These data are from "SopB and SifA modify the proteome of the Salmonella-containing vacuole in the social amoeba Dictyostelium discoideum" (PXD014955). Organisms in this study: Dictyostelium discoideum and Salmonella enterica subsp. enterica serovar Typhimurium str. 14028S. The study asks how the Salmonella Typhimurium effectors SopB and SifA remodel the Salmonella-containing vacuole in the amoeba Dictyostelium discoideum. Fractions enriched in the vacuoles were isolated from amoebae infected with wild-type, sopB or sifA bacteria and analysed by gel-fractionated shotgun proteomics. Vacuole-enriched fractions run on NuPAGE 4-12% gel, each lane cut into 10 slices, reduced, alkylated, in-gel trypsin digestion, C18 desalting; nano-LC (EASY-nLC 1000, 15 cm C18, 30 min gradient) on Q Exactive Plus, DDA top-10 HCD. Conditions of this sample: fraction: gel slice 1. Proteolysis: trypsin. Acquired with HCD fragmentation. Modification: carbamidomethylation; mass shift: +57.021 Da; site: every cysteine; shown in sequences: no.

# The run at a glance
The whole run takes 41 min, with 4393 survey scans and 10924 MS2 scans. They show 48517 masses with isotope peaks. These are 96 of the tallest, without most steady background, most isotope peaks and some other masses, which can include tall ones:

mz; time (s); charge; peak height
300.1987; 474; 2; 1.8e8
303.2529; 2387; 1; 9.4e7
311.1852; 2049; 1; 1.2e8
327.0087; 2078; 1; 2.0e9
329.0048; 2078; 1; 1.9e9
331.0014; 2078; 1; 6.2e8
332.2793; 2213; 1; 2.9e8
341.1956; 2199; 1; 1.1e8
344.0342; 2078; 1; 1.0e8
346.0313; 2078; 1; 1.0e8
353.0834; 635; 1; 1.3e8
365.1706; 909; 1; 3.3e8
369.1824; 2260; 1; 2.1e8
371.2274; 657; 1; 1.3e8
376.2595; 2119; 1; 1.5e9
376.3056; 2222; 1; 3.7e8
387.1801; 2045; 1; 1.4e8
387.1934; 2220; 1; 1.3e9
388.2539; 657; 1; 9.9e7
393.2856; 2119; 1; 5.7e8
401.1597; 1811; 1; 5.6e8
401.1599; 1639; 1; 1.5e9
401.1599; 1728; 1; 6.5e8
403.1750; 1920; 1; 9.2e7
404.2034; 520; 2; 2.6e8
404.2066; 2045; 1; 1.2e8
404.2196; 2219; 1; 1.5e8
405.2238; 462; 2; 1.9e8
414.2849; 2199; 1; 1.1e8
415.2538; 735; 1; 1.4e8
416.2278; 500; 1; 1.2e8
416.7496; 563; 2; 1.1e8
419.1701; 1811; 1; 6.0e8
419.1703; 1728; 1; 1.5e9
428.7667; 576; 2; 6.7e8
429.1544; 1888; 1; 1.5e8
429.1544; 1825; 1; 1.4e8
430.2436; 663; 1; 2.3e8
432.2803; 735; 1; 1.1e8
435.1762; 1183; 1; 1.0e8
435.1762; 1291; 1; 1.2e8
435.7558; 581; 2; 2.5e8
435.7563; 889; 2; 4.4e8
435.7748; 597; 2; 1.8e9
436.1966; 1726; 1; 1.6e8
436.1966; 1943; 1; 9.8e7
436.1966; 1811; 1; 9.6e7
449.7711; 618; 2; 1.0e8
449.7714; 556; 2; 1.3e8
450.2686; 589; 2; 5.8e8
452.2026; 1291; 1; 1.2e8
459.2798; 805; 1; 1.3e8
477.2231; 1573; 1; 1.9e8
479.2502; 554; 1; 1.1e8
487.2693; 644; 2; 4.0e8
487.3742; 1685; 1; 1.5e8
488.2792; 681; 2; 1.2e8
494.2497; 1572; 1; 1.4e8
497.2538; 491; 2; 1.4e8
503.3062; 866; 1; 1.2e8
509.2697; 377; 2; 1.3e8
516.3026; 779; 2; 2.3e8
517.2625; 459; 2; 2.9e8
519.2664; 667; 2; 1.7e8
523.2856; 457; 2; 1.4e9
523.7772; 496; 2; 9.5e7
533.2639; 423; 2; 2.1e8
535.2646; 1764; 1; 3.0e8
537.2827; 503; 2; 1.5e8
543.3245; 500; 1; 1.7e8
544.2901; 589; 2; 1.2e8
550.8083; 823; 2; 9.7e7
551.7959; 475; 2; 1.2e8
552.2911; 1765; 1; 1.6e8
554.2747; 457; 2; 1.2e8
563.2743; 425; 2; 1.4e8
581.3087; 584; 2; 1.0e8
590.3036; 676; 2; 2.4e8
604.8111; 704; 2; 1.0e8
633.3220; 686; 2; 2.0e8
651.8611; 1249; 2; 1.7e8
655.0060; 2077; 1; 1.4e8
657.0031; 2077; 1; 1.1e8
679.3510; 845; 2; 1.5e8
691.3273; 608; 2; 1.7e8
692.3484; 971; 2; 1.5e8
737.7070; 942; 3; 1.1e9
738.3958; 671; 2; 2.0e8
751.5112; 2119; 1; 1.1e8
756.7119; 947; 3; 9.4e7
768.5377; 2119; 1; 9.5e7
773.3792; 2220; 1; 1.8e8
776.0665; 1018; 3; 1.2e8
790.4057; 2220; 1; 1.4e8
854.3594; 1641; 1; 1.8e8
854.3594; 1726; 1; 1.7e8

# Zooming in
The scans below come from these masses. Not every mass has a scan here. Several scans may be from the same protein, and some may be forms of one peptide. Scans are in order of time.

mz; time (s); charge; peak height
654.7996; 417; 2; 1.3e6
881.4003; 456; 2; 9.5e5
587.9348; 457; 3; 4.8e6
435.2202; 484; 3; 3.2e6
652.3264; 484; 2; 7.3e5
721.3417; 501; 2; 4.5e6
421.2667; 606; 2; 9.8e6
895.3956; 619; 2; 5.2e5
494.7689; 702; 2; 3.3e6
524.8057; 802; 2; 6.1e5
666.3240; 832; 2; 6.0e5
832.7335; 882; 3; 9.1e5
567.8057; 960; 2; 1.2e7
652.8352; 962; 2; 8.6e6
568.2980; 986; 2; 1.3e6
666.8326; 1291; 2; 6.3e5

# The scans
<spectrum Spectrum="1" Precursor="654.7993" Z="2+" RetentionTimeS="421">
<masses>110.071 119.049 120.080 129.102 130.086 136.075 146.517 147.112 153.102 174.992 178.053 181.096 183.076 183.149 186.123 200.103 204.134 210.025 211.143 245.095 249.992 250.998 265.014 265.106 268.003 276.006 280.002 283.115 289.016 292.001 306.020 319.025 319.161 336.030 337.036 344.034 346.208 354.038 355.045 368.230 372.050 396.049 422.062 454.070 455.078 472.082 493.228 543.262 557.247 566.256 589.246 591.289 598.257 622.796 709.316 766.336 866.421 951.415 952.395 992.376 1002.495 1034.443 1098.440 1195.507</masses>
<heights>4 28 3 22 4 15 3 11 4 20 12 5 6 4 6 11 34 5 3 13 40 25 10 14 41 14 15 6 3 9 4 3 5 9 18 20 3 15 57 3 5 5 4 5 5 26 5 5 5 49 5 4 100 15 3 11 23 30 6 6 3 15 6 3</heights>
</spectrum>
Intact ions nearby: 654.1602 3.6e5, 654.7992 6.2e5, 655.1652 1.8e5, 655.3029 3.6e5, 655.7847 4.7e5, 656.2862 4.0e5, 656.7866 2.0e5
Top candidate: IPM[+15.9949]GQICSSDGK, 99%
Source protein: Poly [ADP-ribose] polymerase (DDB_G0289141, Q54HY5)
Marked peaks: y1-18 129.102 | y1-17 130.086 | y1 147.112 | a2 183.149 | y2-18 186.123 | y2 204.134 | b2 211.143 | y3 319.161 | y5 493.228 | b5 543.262 | y11-64^2 566.256 | y11-18^2 589.246 | y11^2 598.257 | precursor-64^2 622.796 | y7 766.336 | y9 951.415 | y10 1098.440 | y11 1195.507

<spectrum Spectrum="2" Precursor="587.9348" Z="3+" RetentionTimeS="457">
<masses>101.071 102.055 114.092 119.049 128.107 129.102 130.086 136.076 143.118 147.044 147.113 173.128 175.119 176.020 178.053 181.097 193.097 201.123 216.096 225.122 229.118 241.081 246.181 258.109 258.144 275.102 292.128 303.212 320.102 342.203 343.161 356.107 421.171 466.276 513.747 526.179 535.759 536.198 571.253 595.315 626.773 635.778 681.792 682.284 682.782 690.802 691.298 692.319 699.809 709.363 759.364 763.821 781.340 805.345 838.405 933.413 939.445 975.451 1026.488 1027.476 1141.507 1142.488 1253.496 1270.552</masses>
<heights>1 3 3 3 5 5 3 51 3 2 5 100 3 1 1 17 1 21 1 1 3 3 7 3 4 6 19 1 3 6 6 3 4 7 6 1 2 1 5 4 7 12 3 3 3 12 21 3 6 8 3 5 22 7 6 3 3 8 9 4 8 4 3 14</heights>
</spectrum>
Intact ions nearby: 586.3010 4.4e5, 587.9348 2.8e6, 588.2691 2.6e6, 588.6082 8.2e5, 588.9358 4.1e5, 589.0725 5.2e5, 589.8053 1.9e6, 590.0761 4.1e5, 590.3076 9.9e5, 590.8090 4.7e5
Top candidate: SIYQEDSTENEYRK, 99%
Source protein: Poly [ADP-ribose] polymerase (DDB_G0289141, Q54HY5)
Marked peaks: imm Q 101.071 | imm E 102.055 | y1-18 129.102 | y1-17 130.086 | imm Y 136.076 | y1 147.113 | a2 173.128 | b2 201.123 | int QE 258.109 | int YQ 292.128 | y2 303.212 | int YQE 421.171 | y3 466.276 | y8^2 513.747 | int YQED 536.198 | y9^2 571.253 | y4 595.315 | y10-18^2 626.773 | y10^2 635.778 | y11-18^2 690.802 | y11-17^2 691.298 | y11^2 699.809 | y5 709.363 | y12^2 781.340 | b7-18 805.345 | y6 838.405 | y7 939.445 | y8 1026.488 | y9 1141.507 | y10 1270.552

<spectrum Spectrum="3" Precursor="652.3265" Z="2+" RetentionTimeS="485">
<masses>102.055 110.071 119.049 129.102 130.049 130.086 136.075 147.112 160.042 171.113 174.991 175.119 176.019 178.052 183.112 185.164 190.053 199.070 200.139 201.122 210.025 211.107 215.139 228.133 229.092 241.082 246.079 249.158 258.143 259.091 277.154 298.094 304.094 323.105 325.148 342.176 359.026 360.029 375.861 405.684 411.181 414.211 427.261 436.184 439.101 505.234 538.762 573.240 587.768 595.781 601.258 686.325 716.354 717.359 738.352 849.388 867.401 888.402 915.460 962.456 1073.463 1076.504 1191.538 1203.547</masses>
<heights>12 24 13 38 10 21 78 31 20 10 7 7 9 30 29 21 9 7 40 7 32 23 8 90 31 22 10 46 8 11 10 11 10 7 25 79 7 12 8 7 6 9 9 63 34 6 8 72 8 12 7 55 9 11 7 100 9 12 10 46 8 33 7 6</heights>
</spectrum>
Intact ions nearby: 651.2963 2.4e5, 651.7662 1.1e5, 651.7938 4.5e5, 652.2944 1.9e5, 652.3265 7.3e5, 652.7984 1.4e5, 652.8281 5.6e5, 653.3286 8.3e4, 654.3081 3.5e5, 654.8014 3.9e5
Top candidate: LNNLYLHCEK, 99%
Source protein: Poly [ADP-ribose] polymerase (DDB_G0289141, Q54HY5)
Marked peaks: imm E 102.055 | imm H 110.071 | y1-18 129.102 | y1-17 130.086 | imm Y 136.075 | y1 147.112 | a2 200.139 | b2-17 211.107 | b2 228.133 | int NN 229.092 | int LY-28 249.158 | y2-18 258.143 | int LY 277.154 | int HC 298.094 | b3-17 325.148 | b3 342.176 | int LHC 411.181 | int YLH 414.211 | y3 436.184 | int NNLY 505.234 | y8^2 538.762 | y4 573.240 | y9^2 595.781 | y5 686.325 | y6 849.388 | y8 1076.504

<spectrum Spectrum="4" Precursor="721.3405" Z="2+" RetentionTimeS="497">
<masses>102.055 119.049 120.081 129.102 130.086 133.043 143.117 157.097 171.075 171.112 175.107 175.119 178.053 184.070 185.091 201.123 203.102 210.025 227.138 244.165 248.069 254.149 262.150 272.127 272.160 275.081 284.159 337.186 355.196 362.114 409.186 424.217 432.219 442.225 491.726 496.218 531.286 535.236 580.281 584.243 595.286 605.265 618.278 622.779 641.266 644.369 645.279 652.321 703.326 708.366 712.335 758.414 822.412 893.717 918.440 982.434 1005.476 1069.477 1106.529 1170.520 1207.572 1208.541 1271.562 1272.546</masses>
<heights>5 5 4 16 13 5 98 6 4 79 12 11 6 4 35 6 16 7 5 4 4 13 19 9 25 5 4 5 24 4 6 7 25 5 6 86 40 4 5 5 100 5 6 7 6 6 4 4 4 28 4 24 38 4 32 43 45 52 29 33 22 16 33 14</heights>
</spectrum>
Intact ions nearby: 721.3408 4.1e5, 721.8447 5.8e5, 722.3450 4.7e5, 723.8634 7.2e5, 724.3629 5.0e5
Top candidate: AVTTSCNIVSM[+15.9949]SR, 99%
Source protein: Poly [ADP-ribose] polymerase (DDB_G0289141, Q54HY5)
Marked peaks: imm C(cam) 133.043 | a2 143.117 | b2 171.112 | int TT-28 175.107 | y1 175.119 | int TT-18 185.091 | int VT 201.123 | int TT 203.102 | a3 244.165 | int SC 248.069 | b3-18 254.149 | y2 262.150 | b3 272.160 | int CN 275.081 | b4-18 355.196 | int SCN 362.114 | y3 409.186 | y4-64 432.219 | b5-18 442.225 | y8^2 491.726 | y4 496.218 | y5-64 531.286 | y9^2 535.236 | y5 595.286 | y6-64 644.369 | y6 708.366 | precursor-18^2 712.335 | y7-64 758.414 | y7 822.412 | y8-64 918.440 | y8 982.434 | y9-64 1005.476 | y9 1069.477 | y10-64 1106.529 | y10 1170.520 | y11-64 1207.572 | y11 1271.562

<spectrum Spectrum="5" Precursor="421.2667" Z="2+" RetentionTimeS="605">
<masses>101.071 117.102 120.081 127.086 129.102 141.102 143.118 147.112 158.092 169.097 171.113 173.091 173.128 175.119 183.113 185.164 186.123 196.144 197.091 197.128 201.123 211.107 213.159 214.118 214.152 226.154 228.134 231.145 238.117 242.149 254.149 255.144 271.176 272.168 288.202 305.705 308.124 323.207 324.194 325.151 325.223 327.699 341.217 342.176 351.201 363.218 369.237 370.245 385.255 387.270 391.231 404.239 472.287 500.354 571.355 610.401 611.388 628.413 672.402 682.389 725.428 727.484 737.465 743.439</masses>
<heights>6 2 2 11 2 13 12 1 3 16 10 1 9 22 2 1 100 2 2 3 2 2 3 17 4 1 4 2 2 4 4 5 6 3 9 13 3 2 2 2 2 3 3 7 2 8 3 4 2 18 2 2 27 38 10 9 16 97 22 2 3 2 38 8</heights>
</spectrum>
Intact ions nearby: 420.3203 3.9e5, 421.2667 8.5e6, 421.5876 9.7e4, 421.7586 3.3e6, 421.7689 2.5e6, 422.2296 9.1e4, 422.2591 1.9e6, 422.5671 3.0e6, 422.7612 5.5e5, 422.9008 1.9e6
Top candidate: NVQIVLR, 99%
Source protein: Poly [ADP-ribose] polymerase (DDB_G0289141, Q54HY5)
Marked peaks: imm Q 101.071 | y1-17 158.092 | y1 175.119 | int IV-28 185.164 | a2 186.123 | b2-17 197.091 | int IV 213.159 | b2 214.118 | int VQ 228.134 | int QI 242.149 | y2-17 271.176 | y2 288.202 | b3-17 325.151 | int VQI 341.217 | b3 342.176 | y3-17 370.245 | y3 387.270 | y4 500.354 | y5-17 611.388 | y5 628.413 | y6 727.484

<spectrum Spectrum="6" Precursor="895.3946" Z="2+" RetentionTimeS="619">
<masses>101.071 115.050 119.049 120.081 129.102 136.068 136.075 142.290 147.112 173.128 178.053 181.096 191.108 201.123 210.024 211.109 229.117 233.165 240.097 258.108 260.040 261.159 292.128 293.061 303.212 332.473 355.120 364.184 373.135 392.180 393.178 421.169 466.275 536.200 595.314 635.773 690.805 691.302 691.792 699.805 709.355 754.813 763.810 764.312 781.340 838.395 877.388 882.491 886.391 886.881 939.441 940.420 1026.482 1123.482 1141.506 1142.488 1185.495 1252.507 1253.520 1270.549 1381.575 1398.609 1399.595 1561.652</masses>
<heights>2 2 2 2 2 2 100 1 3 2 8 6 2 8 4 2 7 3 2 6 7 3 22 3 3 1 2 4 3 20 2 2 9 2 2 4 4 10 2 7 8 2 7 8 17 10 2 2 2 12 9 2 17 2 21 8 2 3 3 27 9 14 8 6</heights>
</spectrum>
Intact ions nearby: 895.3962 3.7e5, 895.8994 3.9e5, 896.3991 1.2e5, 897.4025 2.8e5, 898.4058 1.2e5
Compared with scan 2, this peptide measures about 27.99 Da heavier. Recurring here: that scan's y6, y7, y8, y9, y10, y10^2, y11^2 and y12^2. Moved by the same mass: scan 2's b2 to 229.117.
Top candidate: [+27.9949]-SIYQEDSTENEYRK, 65% / S[+27.9949]IYQEDSTENEYRK, 20%
Source protein: Poly [ADP-ribose] polymerase (DDB_G0289141, Q54HY5)
Marked peaks (first sequence): imm Q 101.071 | y1-18 129.102 | imm Y 136.075 | y1 147.112 | a2 201.123 | b2-18 211.109 | b2 229.117 | int QE-18 240.097 | int QE 258.108 | int YQ 292.128 | y2 303.212 | int QED-18 355.120 | a3 364.184 | int QED 373.135 | b3 392.180 | int YQE 421.169 | y3 466.275 | int YQED 536.200 | y4 595.314 | y10^2 635.773 | y11-18^2 690.805 | y11-17^2 691.302 | y11^2 699.805 | y5 709.355 | b6 764.312 | y12^2 781.340 | y6 838.395 | precursor-18^2 886.391 | precursor-17^2 886.881 | y7 939.441 | y8 1026.482 | y9-18 1123.482 | y9 1141.506 | y10-17 1253.520 | y10 1270.549 | y11-17 1381.575 | y11 1398.609 | y12 1561.652

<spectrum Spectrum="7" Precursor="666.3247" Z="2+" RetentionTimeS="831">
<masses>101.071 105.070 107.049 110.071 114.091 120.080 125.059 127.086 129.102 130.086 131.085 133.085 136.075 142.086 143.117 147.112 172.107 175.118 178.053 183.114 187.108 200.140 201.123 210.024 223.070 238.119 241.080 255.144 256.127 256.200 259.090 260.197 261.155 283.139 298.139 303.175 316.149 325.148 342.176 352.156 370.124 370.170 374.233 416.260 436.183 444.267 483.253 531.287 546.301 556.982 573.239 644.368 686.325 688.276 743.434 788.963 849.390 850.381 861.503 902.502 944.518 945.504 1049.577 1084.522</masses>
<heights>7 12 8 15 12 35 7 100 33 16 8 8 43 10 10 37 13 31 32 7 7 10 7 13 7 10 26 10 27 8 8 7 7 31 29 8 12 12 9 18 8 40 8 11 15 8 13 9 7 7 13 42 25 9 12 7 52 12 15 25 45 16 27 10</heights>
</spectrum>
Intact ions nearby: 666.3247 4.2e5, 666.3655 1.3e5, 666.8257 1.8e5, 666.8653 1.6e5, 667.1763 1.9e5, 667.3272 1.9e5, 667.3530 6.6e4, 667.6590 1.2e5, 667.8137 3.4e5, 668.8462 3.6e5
Relative to scan 3, this peptide measures about 28.00 Da heavier. Shared peaks include scan 3's y1, y3, y4, y5 and y6. Shifted by that mass: scan 3's b2 to 256.127, b3 to 370.170.
Top candidate: [+27.9949]-LNNLYLHCEK, 90%
Source protein: Poly [ADP-ribose] polymerase (DDB_G0289141, Q54HY5)
Marked peaks: imm H 110.071 | a1 114.091 | y1-18 129.102 | y1-17 130.086 | imm Y 136.075 | b1 142.086 | y1 147.112 | b2-18 238.119 | b2 256.127 | a3 342.176 | b3-18 352.156 | b3 370.170 | y3 436.183 | b4 483.253 | y4 573.239 | y5 686.325 | y6 849.390

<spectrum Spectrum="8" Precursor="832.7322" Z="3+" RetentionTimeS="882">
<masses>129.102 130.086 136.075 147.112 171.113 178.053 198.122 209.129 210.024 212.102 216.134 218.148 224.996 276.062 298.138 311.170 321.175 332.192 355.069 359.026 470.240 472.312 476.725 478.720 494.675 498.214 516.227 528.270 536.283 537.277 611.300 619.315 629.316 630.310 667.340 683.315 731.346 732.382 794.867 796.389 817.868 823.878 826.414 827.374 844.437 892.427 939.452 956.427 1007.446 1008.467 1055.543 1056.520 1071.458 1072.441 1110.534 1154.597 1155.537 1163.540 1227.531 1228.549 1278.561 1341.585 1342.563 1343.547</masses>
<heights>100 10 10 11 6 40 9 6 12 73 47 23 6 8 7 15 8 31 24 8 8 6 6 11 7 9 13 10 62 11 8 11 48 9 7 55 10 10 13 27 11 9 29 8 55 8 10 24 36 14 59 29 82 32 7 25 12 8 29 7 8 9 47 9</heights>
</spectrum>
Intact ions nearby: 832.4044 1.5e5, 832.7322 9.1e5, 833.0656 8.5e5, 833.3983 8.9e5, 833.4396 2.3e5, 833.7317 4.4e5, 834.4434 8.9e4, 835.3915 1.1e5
Top candidate: SKPTTSELPNVN[+0.9840]GVDCIM[+15.9949]GFNAK, 80% / SKPTTSELPNVNGVDCIM[+15.9949]GFNAK with an M+1 precursor, 5%
Source protein: Poly [ADP-ribose] polymerase (DDB_G0289141, Q54HY5)
Marked peaks (first sequence): y1-18 129.102 | y1-17 130.086 | y1 147.112 | b2-18 198.122 | int PN 212.102 | b2 216.134 | y2 218.148 | int DC 276.062 | int PNV 311.170 | y3 332.192 | y8^2 478.720 | int PTTSE 516.227 | b10^2 528.270 | y5 536.283 | y6-64 619.315 | y6 683.315 | b7 731.346 | y7 796.389 | y15-18^2 817.868 | b8 844.437 | y8-64 892.427 | y8 956.427 | b10 1055.543 | y9 1071.458 | b11 1154.597 | y11-64 1163.540 | y11 1227.531 | y12 1342.563

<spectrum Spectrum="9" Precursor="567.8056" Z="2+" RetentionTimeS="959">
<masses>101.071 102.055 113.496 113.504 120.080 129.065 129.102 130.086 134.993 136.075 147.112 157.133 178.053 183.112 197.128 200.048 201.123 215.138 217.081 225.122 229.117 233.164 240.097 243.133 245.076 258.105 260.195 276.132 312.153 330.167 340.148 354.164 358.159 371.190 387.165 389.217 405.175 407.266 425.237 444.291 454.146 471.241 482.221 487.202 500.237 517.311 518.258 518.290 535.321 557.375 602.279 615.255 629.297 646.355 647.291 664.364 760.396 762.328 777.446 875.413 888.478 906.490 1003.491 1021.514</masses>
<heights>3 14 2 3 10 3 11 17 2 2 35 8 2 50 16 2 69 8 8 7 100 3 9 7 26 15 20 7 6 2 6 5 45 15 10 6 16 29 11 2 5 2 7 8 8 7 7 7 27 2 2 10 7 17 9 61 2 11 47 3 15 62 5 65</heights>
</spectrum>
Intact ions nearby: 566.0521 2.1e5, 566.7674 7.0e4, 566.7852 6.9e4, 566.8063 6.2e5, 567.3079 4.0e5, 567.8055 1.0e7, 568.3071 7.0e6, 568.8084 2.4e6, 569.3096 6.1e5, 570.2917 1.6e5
Top candidate: LDEIEQFIK, 99%
Source protein: Poly [ADP-ribose] polymerase (DDB_G0289141, Q54HY5)
Marked peaks: imm Q 101.071 | imm E 102.055 | imm F 120.080 | y1-18 129.102 | y1-17 130.086 | y1 147.112 | a2 201.123 | int EI-28 215.138 | int DE-28 217.081 | int EI-18 225.122 | b2 229.117 | int EQ-18 240.097 | int EI 243.133 | int DE 245.076 | int EQ 258.105 | y2 260.195 | int QF 276.132 | a3 330.167 | b3-18 340.148 | b3 358.159 | int IEQ 371.190 | int EQF-18 387.165 | int QFI 389.217 | int EQF 405.175 | y3 407.266 | b4 471.241 | int DEIE 487.202 | y4-18 517.311 | int IEQF 518.258 | y4-17 518.290 | y4 535.321 | y5-18 646.355 | y5 664.364 | y6 777.446 | b7 875.413 | y7-18 888.478 | y7 906.490 | y8 1021.514

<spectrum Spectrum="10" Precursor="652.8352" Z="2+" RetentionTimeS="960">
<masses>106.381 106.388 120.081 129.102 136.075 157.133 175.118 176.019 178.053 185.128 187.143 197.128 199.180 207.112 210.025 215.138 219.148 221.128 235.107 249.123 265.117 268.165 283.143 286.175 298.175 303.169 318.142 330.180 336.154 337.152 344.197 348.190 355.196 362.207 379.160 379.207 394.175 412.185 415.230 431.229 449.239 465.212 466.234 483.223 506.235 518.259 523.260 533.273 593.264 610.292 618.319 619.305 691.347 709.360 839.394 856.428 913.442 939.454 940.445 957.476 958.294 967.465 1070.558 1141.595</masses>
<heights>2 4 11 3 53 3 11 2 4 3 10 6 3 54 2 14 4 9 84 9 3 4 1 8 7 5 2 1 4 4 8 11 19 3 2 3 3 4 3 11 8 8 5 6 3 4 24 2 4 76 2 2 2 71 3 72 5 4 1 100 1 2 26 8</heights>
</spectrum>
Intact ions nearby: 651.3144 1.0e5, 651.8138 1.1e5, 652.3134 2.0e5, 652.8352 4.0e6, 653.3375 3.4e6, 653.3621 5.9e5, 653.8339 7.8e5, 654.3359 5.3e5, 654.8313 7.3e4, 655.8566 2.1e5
Top candidate: YAITFVSGSGFR, 99%
Source protein: Poly [ADP-ribose] polymerase (DDB_G0289141, Q54HY5)
Marked peaks: imm F 120.081 | imm Y 136.075 | int AI-28 157.133 | y1 175.118 | int AI 185.128 | int IT-28 187.143 | int IT-18 197.128 | a2 207.112 | int IT 215.138 | int TF-28 221.128 | b2 235.107 | int TF 249.123 | int AIT-18 268.165 | int AIT 286.175 | b3-18 330.180 | int ITF-18 344.197 | b3 348.190 | int ITF 362.207 | y3 379.207 | b4-18 431.229 | b4 449.239 | y4 466.234 | y5-17 506.235 | y5 523.260 | y6-17 593.264 | y6 610.292 | y7-18 691.347 | y7 709.360 | y8-17 839.394 | y8 856.428 | y9-17 940.445 | y9 957.476 | y10 1070.558 | y11 1141.595

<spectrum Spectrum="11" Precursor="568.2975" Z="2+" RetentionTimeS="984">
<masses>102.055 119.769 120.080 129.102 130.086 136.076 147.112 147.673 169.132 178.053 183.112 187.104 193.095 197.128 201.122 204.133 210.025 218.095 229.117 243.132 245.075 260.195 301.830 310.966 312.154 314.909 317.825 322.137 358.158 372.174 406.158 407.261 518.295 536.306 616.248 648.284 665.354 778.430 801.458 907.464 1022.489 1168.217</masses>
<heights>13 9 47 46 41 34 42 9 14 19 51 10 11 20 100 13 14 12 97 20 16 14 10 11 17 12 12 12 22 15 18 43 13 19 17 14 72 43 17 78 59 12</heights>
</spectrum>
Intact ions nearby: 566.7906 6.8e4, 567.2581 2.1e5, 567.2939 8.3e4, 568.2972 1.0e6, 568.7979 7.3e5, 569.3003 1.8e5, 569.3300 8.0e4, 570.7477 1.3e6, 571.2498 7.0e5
Against scan 9, this peptide measures about 0.98 Da heavier. Shared peaks include scan 9's b2, b3, y1, y2 and y3. Moved by the same mass: that scan's y4 to 536.306, y5 to 665.354, y6 to 778.430, y7 to 907.464, y8 to 1022.489.
Top candidate: LDEIEQ[+0.9840]FIK, 99%
Source protein: Poly [ADP-ribose] polymerase (DDB_G0289141, Q54HY5)
Marked peaks: imm E 102.055 | imm F 120.080 | y1-18 129.102 | y1-17 130.086 | y1 147.112 | a2 201.122 | b2 229.117 | int EI 243.132 | int DE 245.075 | y2 260.195 | b3 358.158 | int EIE 372.174 | int EQ[+0.9840]F 406.158 | y3 407.261 | y4-18 518.295 | y4 536.306 | y5 665.354 | y6 778.430 | y7 907.464 | y8 1022.489

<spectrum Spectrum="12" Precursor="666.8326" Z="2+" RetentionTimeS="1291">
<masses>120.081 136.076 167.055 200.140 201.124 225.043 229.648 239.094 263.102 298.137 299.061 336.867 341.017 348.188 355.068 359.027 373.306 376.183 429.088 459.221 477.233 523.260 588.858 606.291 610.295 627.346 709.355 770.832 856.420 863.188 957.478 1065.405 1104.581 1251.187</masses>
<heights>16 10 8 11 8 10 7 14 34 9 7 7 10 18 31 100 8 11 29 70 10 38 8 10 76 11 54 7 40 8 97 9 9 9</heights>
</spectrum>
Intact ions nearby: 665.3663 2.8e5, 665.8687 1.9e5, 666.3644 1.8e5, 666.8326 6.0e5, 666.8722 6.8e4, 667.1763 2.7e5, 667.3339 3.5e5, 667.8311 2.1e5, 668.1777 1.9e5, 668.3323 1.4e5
Relative to scan 10, the neutral mass is about 27.99 Da heavier. The peaks in common include scan 10's y5, y6, y7, y8 and y9. Shifted by that mass: that scan's b2 to 263.102, b3 to 376.183, b4 to 477.233.
Top candidate: [+27.9949]-YAITFVSGSGFR, 90%
Source protein: Poly [ADP-ribose] polymerase (DDB_G0289141, Q54HY5)
Marked peaks: imm F 120.081 | imm Y 136.076 | b2 263.102 | a3 348.188 | b3 376.183 | b4-18 459.221 | b4 477.233 | y5 523.260 | b5-18 606.291 | y6 610.295 | y7 709.355 | y8 856.420 | y9 957.478

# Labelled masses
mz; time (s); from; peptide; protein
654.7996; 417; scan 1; IPM[+15.9949]GQICSSDGK; Poly [ADP-ribose] polymerase (Q54HY5)
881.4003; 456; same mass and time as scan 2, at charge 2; SIYQEDSTENEYRK; Poly [ADP-ribose] polymerase (Q54HY5)
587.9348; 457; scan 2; SIYQEDSTENEYRK; Poly [ADP-ribose] polymerase (Q54HY5)
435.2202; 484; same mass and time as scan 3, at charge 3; LNNLYLHCEK; Poly [ADP-ribose] polymerase (Q54HY5)
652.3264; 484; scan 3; LNNLYLHCEK; Poly [ADP-ribose] polymerase (Q54HY5)
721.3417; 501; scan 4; AVTTSCNIVSM[+15.9949]SR; Poly [ADP-ribose] polymerase (Q54HY5)
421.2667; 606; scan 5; NVQIVLR; Poly [ADP-ribose] polymerase (Q54HY5)
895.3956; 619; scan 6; [+27.9949]-SIYQEDSTENEYRK (site uncertain); Poly [ADP-ribose] polymerase (Q54HY5)
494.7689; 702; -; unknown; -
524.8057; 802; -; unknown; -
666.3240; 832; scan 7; [+27.9949]-LNNLYLHCEK; Poly [ADP-ribose] polymerase (Q54HY5)
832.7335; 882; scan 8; SKPTTSELPNVN[+0.9840]GVDCIM[+15.9949]GFNAK (uncertain); Poly [ADP-ribose] polymerase (Q54HY5)
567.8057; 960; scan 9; LDEIEQFIK; Poly [ADP-ribose] polymerase (Q54HY5)
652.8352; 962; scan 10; YAITFVSGSGFR; Poly [ADP-ribose] polymerase (Q54HY5)
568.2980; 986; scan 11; LDEIEQ[+0.9840]FIK; Poly [ADP-ribose] polymerase (Q54HY5)
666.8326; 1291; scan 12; [+27.9949]-YAITFVSGSGFR; Poly [ADP-ribose] polymerase (Q54HY5)

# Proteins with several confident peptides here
- Scans 1, 2, 3, 4, 5, 6, 7, 8, 9, 10, 11 and 12: 8 peptides of Poly [ADP-ribose] polymerase (DDB_G0289141, Q54HY5). These scans cover residues 779-792, 803-812, 816-838, 911-919, 932-950, 985-997 and 1026-1037 of its 1803 residues.